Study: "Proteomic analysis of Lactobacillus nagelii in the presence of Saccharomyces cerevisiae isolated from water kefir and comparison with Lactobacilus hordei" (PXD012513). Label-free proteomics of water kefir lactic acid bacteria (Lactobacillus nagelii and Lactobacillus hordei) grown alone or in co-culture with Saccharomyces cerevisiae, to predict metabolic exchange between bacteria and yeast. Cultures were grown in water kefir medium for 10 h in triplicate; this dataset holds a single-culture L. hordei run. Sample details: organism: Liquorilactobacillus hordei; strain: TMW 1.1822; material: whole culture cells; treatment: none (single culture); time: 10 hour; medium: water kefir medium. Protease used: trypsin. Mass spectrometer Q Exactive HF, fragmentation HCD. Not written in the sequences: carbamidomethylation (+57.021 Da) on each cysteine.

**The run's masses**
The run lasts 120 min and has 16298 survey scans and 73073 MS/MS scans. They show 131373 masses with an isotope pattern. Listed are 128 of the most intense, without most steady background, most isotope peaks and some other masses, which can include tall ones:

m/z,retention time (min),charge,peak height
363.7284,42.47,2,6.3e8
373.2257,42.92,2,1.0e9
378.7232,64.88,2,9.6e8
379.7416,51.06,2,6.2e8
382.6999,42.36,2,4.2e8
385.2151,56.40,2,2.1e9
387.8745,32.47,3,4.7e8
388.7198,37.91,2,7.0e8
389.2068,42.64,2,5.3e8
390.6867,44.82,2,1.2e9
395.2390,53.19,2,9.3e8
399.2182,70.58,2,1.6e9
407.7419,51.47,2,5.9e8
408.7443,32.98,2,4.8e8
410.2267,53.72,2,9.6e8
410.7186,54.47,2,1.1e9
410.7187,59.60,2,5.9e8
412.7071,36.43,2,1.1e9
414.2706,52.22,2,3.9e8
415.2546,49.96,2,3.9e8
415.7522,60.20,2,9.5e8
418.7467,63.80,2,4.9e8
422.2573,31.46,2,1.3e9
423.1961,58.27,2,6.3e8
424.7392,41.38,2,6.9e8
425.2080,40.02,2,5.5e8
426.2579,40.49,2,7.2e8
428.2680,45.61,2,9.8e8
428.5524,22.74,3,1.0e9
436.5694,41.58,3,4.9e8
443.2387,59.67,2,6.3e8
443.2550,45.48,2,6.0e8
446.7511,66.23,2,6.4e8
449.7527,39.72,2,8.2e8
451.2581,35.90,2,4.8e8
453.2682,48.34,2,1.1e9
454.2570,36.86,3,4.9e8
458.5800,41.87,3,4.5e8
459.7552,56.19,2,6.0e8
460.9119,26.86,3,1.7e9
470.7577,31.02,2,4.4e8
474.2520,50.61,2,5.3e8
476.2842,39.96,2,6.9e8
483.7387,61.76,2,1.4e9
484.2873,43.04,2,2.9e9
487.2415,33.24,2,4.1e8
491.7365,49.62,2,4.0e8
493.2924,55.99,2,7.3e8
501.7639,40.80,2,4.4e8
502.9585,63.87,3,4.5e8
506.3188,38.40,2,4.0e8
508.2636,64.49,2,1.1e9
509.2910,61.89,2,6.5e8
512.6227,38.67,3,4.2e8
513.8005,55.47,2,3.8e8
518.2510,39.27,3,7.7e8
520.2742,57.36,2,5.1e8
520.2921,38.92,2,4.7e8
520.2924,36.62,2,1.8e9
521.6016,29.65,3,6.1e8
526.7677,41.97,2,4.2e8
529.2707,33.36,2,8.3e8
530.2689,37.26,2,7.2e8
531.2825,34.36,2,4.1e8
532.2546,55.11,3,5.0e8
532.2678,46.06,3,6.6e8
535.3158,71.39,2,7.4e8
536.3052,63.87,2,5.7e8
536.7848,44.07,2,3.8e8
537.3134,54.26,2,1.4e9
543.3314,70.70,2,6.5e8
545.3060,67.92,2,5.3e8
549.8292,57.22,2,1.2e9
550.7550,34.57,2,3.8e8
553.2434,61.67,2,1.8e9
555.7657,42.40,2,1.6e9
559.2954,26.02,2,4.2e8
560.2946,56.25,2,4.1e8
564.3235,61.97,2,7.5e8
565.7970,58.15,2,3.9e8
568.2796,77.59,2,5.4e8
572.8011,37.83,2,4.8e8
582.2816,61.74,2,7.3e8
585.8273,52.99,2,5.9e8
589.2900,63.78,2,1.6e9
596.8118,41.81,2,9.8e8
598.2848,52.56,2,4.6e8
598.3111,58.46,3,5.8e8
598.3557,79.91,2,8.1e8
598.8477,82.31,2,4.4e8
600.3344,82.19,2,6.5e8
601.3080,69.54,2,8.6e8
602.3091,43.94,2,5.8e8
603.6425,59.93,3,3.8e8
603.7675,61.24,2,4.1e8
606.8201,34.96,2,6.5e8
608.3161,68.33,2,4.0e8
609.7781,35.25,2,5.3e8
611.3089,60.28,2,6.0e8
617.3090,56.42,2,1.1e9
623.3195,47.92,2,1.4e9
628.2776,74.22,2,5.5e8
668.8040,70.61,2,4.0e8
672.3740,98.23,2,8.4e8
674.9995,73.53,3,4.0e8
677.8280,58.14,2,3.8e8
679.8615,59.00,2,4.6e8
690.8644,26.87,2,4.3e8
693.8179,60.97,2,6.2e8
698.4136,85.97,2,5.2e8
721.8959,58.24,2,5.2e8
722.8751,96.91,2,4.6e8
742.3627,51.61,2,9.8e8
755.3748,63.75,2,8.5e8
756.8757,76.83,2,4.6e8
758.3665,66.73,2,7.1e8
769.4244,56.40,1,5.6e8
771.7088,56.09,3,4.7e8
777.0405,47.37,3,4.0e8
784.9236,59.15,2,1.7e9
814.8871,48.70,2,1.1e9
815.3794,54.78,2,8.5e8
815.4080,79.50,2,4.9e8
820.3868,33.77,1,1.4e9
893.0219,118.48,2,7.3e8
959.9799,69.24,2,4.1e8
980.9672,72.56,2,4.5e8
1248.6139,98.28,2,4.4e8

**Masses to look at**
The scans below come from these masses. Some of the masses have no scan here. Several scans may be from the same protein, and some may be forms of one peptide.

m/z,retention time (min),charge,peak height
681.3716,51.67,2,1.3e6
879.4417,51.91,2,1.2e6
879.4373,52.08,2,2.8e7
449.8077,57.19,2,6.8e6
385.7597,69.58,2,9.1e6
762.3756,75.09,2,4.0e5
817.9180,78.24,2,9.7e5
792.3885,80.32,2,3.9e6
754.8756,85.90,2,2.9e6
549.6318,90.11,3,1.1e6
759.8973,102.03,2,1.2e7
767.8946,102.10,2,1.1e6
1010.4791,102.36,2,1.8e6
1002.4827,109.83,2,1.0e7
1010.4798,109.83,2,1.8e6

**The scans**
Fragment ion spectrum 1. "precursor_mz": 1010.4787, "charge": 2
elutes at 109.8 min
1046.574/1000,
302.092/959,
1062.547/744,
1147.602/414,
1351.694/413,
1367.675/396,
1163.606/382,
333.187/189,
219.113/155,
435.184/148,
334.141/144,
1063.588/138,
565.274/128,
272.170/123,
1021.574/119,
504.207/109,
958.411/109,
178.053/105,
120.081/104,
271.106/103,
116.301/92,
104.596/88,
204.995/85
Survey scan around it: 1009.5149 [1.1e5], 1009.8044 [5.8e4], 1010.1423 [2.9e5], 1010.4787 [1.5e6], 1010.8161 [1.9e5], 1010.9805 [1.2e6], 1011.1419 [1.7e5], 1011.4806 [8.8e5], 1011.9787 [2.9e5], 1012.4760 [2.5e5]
Ions assigned:
333.19	y(3) +GTR
565.27	y(5) +TM
1046.57	y(10)
1147.60	y(11) +T
1351.69	y(13) +GF
219.11	b(2) +AF
334.14	b(3) +D
435.18	b(4) +T
504.21	b(5)-H2O
120.08	F immonium
Best match: AFDTSM[Oxidation]GFTPLTGLTMGTR (85%)

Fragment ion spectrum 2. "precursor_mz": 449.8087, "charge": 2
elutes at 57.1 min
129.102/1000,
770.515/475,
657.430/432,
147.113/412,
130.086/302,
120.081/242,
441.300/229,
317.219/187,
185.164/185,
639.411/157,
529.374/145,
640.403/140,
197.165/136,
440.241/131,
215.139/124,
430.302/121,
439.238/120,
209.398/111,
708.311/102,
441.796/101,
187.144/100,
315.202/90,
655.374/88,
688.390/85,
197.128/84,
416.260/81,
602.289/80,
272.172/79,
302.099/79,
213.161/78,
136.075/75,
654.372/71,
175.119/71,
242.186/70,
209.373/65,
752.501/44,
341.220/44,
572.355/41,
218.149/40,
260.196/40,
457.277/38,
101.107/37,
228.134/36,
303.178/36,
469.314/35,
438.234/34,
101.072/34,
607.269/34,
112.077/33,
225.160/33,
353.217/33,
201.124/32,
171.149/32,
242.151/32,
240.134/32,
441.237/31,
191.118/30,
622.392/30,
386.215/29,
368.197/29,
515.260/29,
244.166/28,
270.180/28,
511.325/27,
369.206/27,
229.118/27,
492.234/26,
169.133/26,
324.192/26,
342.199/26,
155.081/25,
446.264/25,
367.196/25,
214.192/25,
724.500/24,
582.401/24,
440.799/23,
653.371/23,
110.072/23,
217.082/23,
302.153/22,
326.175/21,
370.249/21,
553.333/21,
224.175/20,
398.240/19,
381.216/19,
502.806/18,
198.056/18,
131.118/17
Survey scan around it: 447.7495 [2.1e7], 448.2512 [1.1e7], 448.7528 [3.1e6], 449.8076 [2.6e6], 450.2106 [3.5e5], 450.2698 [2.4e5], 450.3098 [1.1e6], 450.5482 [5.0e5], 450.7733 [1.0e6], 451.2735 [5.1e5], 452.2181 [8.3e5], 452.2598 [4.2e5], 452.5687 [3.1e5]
Ions assigned:
147.11	y(1) +K
260.20	y(2) +L
317.22	y(3) +G
430.30	y(4) +L
529.37	y(5) +V
657.43	y(6) +Q
770.52	y(7) +L
242.19	b(2) +KL
370.25	b(3) +Q
469.31	b(4) +V
582.40	b(5) +L
752.50	b(7) +GL
129.10	y(1)-H2O
130.09	y(1)-NH3
640.40	y(6)-NH3
224.18	b(2)-H2O
225.16	b(2)-NH3
353.22	b(3)-NH3
622.39	b(6)-NH3
101.11	a(1)
214.19	a(2)
440.80	precursor-H2O^2
441.30	precursor-NH3^2
270.18	internal VLG
341.22	internal LQV
398.24	internal QVLG
101.07	Q immonium
Best match: KLQVLGLK (99%)

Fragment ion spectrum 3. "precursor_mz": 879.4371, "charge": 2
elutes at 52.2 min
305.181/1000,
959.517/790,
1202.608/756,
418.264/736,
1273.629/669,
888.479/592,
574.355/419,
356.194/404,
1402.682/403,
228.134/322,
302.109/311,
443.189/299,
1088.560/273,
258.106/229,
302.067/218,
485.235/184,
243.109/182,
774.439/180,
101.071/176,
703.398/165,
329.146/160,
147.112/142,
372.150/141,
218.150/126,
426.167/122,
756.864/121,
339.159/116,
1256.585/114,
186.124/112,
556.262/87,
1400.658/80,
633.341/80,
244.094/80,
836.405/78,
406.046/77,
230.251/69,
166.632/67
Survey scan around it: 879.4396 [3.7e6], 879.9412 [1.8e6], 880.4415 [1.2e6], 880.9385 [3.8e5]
Ions assigned:
147.11	y(1) +K
218.15	y(2) +A
305.18	y(3) +S
418.26	y(4) +I
574.36	y(6) +GV
703.40	y(7) +E
774.44	y(8) +A
888.48	y(9) +N
959.52	y(10) +A
1088.56	y(11) +E
1202.61	y(12) +N
1273.63	y(13) +A
1402.68	y(14) +E
228.13	b(2) +IN
356.19	b(3) +Q
485.24	b(4) +E
756.86	y(15)-H2O^2
243.11	internal NQ
244.09	internal NE
258.11	internal QE
329.15	internal QEA
372.15	internal NQE
443.19	internal NQEA
101.07	Q immonium
Best match: INQEANEANAEGVISAK (99%)

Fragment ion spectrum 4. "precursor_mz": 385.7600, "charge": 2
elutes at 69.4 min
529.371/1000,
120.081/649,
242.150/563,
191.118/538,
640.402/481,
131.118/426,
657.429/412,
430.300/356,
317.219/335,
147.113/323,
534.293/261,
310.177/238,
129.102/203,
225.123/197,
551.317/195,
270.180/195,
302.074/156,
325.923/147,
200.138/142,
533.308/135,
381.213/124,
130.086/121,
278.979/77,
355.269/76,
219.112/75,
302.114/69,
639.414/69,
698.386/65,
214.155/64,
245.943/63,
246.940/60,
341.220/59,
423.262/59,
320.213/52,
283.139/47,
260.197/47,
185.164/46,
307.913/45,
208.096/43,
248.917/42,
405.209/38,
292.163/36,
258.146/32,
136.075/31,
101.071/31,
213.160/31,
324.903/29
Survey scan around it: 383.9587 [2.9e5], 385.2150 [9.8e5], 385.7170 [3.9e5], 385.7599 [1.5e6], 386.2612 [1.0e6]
Relative to scan 2, this peptide measures about 128.10 Da lighter. Recurring here: scan 2's y(1), y(2), y(3), y(4), y(5) and y(6). Shifted by that mass: that scan's b(3) to 242.15 (b(2) here), b(4) to 341.22 (b(3) here).
Ions assigned:
147.11	y(1) +K
260.20	y(2) +L
317.22	y(3) +G
430.30	y(4) +L
529.37	y(5) +V
657.43	y(6) +Q
242.15	b(2) +LQ
341.22	b(3) +V
129.10	y(1)-H2O
130.09	y(1)-NH3
640.40	y(6)-NH3
225.12	b(2)-NH3
214.16	a(2)
185.16	internal VL-CO
213.16	internal VL
270.18	internal VLG
101.07	Q immonium
Best match: LQVLGLK (99%)

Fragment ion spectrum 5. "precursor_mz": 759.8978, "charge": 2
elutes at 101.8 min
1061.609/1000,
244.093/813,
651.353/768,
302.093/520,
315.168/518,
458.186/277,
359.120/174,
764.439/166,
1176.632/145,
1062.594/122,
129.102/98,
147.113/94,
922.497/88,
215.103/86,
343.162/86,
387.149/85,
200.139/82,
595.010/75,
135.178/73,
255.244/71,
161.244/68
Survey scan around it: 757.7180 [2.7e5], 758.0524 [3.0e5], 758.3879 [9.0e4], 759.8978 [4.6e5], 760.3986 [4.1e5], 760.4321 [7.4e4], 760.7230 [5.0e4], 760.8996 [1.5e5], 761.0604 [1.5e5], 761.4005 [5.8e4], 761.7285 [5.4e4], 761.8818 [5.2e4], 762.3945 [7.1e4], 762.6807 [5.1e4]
Ions assigned:
147.11	y(1) +K
651.35	y(5)
764.44	y(6) +I
1061.61	y(9) +PSI
1176.63	y(10) +D
244.09	b(3) +AGD
343.16	b(4) +V
458.19	b(5) +D
129.10	y(1)-H2O
315.17	a(4)
215.10	internal DV
387.15	internal GDVD
Best match: AGDVDPSIIPYLMK (90%)

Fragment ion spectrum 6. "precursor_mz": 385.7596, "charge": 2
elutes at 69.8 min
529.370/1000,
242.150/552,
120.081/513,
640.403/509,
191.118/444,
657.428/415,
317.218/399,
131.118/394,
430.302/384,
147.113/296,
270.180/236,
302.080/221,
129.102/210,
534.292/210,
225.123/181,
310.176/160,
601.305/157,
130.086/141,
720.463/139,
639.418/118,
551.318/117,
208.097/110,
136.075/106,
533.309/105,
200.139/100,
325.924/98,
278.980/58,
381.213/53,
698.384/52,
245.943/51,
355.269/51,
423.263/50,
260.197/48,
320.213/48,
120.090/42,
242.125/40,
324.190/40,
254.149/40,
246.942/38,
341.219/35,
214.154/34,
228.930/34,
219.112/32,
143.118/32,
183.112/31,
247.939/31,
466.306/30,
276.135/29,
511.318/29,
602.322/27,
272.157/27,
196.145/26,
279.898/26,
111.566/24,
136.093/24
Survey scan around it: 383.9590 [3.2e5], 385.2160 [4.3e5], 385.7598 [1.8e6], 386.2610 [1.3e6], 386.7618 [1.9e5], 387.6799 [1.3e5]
Same precursor as scan 4 and at about the same time. The peaks in common include that scan's b(2), b(3), y(1), y(2), y(3), y(4), y(5) and y(6).
Ions assigned:
147.11	y(1) +K
260.20	y(2) +L
317.22	y(3) +G
430.30	y(4) +L
529.37	y(5) +V
657.43	y(6) +Q
242.15	b(2) +LQ
341.22	b(3) +V
511.32	b(5) +LG
129.10	y(1)-H2O
130.09	y(1)-NH3
640.40	y(6)-NH3
225.12	b(2)-NH3
324.19	b(3)-NH3
214.15	a(2)
270.18	internal VLG
Best match: LQVLGLK (99%)

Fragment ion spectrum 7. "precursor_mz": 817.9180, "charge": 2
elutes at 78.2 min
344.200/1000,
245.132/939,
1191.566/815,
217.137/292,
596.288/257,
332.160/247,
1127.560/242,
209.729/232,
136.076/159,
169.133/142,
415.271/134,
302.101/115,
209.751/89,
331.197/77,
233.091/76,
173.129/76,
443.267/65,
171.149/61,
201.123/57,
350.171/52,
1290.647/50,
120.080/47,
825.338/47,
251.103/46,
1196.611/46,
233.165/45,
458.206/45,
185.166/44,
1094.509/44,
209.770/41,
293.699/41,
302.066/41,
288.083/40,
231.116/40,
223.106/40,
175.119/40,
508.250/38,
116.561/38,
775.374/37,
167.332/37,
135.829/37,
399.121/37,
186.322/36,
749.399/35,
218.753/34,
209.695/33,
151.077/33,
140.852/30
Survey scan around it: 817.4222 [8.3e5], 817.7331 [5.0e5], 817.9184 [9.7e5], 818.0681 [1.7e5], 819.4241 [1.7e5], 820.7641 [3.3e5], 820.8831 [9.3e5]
Ions assigned:
175.12	y(1) +R
508.25	y(4) +SM[Oxidation]V
1094.51	y(9)
1191.57	y(10) +P
596.29	y(10)^2
1290.65	y(11) +V
245.13	b(2) +IM
344.20	b(3) +V
443.27	b(4) +V
217.14	a(2)
415.27	a(4)
173.13	internal LS-CO
201.12	internal LS
231.12	internal MV
Best match: IMVVPTNEELSM[Oxidation]VR picked at isotope +1 (85%)

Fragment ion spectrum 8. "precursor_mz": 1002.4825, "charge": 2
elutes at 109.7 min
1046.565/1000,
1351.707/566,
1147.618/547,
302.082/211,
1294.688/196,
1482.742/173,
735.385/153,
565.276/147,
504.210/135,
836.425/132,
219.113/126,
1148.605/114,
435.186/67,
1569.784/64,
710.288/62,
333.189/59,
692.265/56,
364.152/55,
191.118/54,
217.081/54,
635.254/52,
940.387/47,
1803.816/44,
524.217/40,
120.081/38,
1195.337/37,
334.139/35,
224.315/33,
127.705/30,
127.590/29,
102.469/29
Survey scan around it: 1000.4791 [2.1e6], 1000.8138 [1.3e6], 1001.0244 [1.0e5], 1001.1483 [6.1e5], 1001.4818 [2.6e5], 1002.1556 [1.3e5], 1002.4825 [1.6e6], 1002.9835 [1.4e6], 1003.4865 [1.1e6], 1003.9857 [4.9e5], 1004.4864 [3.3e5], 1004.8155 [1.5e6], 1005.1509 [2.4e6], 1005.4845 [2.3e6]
Compared with scan 1, the neutral mass is about 15.99 Da lighter. Recurring here: scan 1's b(2), b(3), b(4), y(3), y(5), y(10), y(11) and y(13).
Ions assigned:
333.19	y(3) +GTR
565.28	y(5) +TM
735.39	y(7) +GL
836.43	y(8) +T
1046.57	y(10) +PL
1147.62	y(11) +T
1294.69	y(12) +F
1351.71	y(13) +G
1482.74	y(14) +M
1569.78	y(15) +S
219.11	b(2) +AF
334.14	b(3) +D
435.19	b(4) +T
710.29	b(7) +SMG
504.21	b(5)-H2O
635.25	b(6)-H2O
692.27	b(7)-H2O
940.39	b(9)-H2O
191.12	a(2)
217.08	internal DT
364.15	internal FDT
120.08	F immonium
Best match: AFDTSMGFTPLTGLTMGTR (99%)

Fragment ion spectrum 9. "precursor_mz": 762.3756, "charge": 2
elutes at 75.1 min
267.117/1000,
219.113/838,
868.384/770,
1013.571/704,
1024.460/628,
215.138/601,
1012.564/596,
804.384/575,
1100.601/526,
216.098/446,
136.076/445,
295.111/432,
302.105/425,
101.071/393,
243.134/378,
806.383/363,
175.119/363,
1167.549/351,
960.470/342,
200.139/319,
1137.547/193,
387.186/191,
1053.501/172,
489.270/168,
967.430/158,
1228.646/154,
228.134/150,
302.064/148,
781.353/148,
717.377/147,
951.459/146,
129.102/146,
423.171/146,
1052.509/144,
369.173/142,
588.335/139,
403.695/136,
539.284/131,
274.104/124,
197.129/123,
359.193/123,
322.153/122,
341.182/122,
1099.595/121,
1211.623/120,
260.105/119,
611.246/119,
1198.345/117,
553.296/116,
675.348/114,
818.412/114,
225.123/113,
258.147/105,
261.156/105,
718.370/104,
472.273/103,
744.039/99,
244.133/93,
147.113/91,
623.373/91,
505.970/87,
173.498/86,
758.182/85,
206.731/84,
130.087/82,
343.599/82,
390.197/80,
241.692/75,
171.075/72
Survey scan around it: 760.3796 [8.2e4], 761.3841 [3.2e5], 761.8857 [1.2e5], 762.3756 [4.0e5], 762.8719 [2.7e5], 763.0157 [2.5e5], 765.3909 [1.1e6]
Ions assigned:
175.12	y(1) +R
322.15	y(2) +M[Oxidation]
611.25	y(5) +SSD
781.35	y(7) +GL
868.38	y(8) +S
1024.46	y(10) +GV
1137.55	y(11) +L
274.10	b(3) +ESG
387.19	b(4) +L
804.38	y(8)-CH4SO
960.47	y(10)-CH4SO
369.17	b(4)-H2O
539.28	b(6)-H2O
359.19	a(4)
Best match: ESGLLGVSGLSSDM[Oxidation]R (90%)

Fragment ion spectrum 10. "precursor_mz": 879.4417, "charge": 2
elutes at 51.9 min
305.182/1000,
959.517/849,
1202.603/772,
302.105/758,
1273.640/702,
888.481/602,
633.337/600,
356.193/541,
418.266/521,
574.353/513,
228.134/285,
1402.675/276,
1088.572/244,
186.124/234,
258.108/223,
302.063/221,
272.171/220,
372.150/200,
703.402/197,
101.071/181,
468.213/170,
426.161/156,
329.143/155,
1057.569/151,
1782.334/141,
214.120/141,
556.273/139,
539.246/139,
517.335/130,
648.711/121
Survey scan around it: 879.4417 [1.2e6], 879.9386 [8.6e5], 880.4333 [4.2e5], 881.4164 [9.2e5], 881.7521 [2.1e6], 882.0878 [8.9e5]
Same precursor as scan 3 and at about the same time. The peaks in common include that scan's y(4), y(6), y(7), y(9), y(10), y(12), y(13) and y(14).
Ions assigned:
305.18	y(3) +SAK
418.27	y(4) +I
517.34	y(5) +V
574.35	y(6) +G
703.40	y(7) +E
888.48	y(9) +NA
959.52	y(10) +A
1202.60	y(12) +NE
1273.64	y(13) +A
1402.68	y(14) +E
228.13	b(2) +IN
356.19	b(3) +Q
556.27	b(5) +EA
468.21	b(4)-NH3
539.25	b(5)-NH3
258.11	internal QE
372.15	internal NQE
101.07	Q immonium
Best match: INQEANEANAEGVISAK (90%)

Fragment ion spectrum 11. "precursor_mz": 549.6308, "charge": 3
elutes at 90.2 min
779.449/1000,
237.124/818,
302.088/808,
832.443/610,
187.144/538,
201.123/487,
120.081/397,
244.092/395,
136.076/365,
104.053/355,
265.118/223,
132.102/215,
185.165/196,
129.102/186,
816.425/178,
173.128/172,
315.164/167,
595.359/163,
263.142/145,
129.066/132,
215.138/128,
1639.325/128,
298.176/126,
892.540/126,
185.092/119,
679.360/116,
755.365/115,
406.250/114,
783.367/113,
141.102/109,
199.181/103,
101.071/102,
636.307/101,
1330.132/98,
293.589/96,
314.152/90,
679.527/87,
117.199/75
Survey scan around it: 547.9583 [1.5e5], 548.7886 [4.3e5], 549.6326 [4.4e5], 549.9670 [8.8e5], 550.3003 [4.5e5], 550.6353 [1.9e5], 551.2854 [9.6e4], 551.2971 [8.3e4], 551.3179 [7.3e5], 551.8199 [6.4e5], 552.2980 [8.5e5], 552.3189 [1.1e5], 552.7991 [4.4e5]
Against scan 5, the neutral mass is about 128.09 Da heavier. Recurring here: scan 5's b(3). Moved by the same mass: scan 5's y(5) to 779.45 (y(6) here), y(6) to 892.54 (y(7) here).
Ions assigned:
406.25	y(3) +MKK
779.45	y(6) +PYL
892.54	y(7) +I
595.36	y(10)^2 +PSI
129.07	b(2) +AG
244.09	b(3) +D
755.37	b(8)
129.10	y(1)-H2O
101.07	a(2)
298.18	internal PSI
104.05	M immonium
136.08	Y immonium
Best match: AGDVDPSIIPYLMKK (90%)

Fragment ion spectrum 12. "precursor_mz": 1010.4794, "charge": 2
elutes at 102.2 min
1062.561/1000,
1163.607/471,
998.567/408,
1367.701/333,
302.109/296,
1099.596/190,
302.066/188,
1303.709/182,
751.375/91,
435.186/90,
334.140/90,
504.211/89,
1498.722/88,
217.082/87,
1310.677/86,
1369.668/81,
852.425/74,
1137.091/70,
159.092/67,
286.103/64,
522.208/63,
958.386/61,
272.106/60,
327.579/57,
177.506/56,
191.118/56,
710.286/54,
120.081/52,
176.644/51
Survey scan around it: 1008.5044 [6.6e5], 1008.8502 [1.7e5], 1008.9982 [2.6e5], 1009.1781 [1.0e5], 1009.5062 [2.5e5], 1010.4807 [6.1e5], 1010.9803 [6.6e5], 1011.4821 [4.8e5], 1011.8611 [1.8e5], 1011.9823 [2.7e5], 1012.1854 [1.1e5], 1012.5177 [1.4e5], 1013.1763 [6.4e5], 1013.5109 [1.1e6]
Against scan 8, this peptide measures about 15.99 Da heavier. Shared peaks include that scan's b(3), b(4) and b(7). Moved by the same mass: scan 8's y(7) to 751.38, y(8) to 852.43, y(10) to 1062.56, y(11) to 1163.61, y(12) to 1310.68.
Ions assigned:
751.38	y(7)
852.43	y(8) +T
1062.56	y(10) +PL
1163.61	y(11) +T
1310.68	y(12) +F
1367.70	y(13) +G
1498.72	y(14) +M
334.14	b(3) +AFD
435.19	b(4) +T
710.29	b(7) +SMG
958.39	b(9) +FT
998.57	y(10)-CH4SO
504.21	b(5)-H2O
191.12	a(2)
217.08	internal DT
120.08	F immonium
Best match: AFDTSMGFTPLTGLTM[Oxidation]GTR (99%)

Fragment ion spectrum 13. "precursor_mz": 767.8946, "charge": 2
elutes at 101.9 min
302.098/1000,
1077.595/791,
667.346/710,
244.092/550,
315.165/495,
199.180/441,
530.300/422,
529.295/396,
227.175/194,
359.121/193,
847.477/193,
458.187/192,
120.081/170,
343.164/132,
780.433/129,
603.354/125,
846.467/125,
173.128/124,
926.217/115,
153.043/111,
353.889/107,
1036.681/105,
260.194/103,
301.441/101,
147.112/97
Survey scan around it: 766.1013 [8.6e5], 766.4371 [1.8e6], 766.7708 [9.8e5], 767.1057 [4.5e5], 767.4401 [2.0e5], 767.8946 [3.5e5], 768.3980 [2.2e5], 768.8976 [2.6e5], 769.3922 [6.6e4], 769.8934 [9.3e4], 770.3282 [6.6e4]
Relative to scan 5, the neutral mass is about 15.99 Da heavier. The peaks in common include that scan's b(3), b(4), b(5) and y(1). Shifted by that mass: that scan's y(5) to 667.35, y(6) to 780.43, y(9) to 1077.60.
Ions assigned:
147.11	y(1) +K
667.35	y(5)
780.43	y(6) +I
1077.60	y(9) +PSI
244.09	b(3) +AGD
343.16	b(4) +V
458.19	b(5) +D
530.30	y(9)-H2O^2
315.17	a(4)
199.18	internal II-CO
227.18	internal II
Best match: AGDVDPSIIPYLM[Oxidation]K (90%)

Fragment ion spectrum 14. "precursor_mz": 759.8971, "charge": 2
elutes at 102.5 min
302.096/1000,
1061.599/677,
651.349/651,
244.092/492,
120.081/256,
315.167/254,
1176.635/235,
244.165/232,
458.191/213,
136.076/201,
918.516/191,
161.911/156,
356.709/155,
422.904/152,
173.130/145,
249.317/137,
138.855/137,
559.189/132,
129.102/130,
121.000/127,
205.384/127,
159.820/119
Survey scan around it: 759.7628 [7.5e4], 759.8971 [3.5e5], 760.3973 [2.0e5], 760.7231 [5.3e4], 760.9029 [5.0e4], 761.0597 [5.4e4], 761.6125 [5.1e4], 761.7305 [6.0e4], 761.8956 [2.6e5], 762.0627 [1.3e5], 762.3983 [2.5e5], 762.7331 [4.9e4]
The same precursor as scan 5. Recurring here: that scan's b(3), b(5), y(5), y(9) and y(10).
Ions assigned:
651.35	y(5)
1061.60	y(9)
1176.64	y(10) +D
244.09	b(3) +AGD
458.19	b(5) +VD
129.10	y(1)-H2O
136.08	Y immonium
Best match: AGDVDPSIIPYLMK (90%)

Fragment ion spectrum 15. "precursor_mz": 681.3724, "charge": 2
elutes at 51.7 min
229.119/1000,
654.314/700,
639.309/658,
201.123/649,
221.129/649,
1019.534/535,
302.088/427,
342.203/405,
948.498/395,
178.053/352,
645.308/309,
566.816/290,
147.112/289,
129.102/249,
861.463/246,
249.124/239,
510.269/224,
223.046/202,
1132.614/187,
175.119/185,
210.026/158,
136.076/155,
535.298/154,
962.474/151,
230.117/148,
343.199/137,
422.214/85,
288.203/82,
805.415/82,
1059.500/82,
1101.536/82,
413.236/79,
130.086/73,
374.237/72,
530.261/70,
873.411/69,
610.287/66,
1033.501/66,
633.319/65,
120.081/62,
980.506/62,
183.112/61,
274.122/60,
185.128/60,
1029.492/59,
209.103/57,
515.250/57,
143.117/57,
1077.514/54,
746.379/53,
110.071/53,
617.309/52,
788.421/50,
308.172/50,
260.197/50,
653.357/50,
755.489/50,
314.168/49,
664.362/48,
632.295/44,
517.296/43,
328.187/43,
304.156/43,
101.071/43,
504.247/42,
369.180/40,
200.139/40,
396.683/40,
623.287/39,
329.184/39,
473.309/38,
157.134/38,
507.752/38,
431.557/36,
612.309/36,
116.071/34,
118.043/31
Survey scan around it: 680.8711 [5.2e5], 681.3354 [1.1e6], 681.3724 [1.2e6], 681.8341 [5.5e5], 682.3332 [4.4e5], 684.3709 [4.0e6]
Ions assigned:
147.11	y(1) +K
260.20	y(2) +I
517.30	y(4) +EQ
861.46	y(7) +SEK
948.50	y(8) +S
1019.53	y(9) +A
510.27	y(9)^2
1132.61	y(10) +L
566.82	y(10)^2
229.12	b(2) +DL
342.20	b(3) +L
413.24	b(4) +A
1101.54	b(10)
129.10	y(1)-H2O
130.09	y(1)-NH3
201.12	a(2)
101.07	Q immonium
Best match: DLLASSEKEQIK picked at isotope +1 (99%)

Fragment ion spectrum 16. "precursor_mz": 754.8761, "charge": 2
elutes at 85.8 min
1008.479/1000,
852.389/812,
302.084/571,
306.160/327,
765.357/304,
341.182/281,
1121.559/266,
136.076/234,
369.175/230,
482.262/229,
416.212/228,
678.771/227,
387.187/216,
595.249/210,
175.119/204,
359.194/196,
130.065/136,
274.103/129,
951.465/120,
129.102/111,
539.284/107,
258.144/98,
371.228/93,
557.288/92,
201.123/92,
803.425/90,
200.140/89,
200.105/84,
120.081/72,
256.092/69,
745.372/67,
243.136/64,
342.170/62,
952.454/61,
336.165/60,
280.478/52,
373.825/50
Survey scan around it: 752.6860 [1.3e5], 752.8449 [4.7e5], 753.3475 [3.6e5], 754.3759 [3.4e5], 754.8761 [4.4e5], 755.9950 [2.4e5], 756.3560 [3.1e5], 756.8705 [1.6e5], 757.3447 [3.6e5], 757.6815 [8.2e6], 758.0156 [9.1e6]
Ions assigned:
175.12	y(1) +R
306.16	y(2) +M
595.25	y(5) +SSD
765.36	y(7) +GL
852.39	y(8) +S
951.47	y(9) +V
1008.48	y(10) +G
1121.56	y(11) +L
274.10	b(3) +ESG
387.19	b(4) +L
557.29	b(6) +LG
256.09	b(3)-H2O
369.18	b(4)-H2O
482.26	b(5)-H2O
539.28	b(6)-H2O
359.19	a(4)
745.37	precursor-H2O^2
201.12	internal LS
258.14	internal SGL
371.23	internal SGLL
Best match: ESGLLGVSGLSSDMR picked at isotope +1 (99%)

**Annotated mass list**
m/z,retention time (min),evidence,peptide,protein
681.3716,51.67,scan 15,DLLASSEKEQIK picked at isotope +1,ackA
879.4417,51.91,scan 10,INQEANEANAEGVISAK,ackA
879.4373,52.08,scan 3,INQEANEANAEGVISAK,ackA
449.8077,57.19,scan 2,KLQVLGLK,ackA
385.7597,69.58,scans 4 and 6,LQVLGLK,ackA
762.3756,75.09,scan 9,ESGLLGVSGLSSDM[Oxidation]R,ackA
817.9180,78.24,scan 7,IMVVPTNEELSM[Oxidation]VR picked at isotope +1,ackA
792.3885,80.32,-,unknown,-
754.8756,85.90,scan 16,ESGLLGVSGLSSDMR picked at isotope +1,ackA
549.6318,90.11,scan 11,AGDVDPSIIPYLMKK,ackA
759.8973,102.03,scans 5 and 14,AGDVDPSIIPYLMK,ackA
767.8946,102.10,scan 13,AGDVDPSIIPYLM[Oxidation]K,ackA
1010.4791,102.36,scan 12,AFDTSMGFTPLTGLTM[Oxidation]GTR,ackA
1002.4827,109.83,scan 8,AFDTSMGFTPLTGLTMGTR,ackA
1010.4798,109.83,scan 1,AFDTSM[Oxidation]GFTPLTGLTMGTR,ackA

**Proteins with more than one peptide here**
- Scans 1, 2, 3, 4, 5, 6, 7, 8, 9, 10, 11, 12, 13, 14, 15 and 16: 9 peptides of Acetate kinase (ackA, A0A3S6QMF0, Liquorilactobacillus hordei). These scans cover residues 221-254, 269-295, 342-366 and 372-385 of its 393 residues.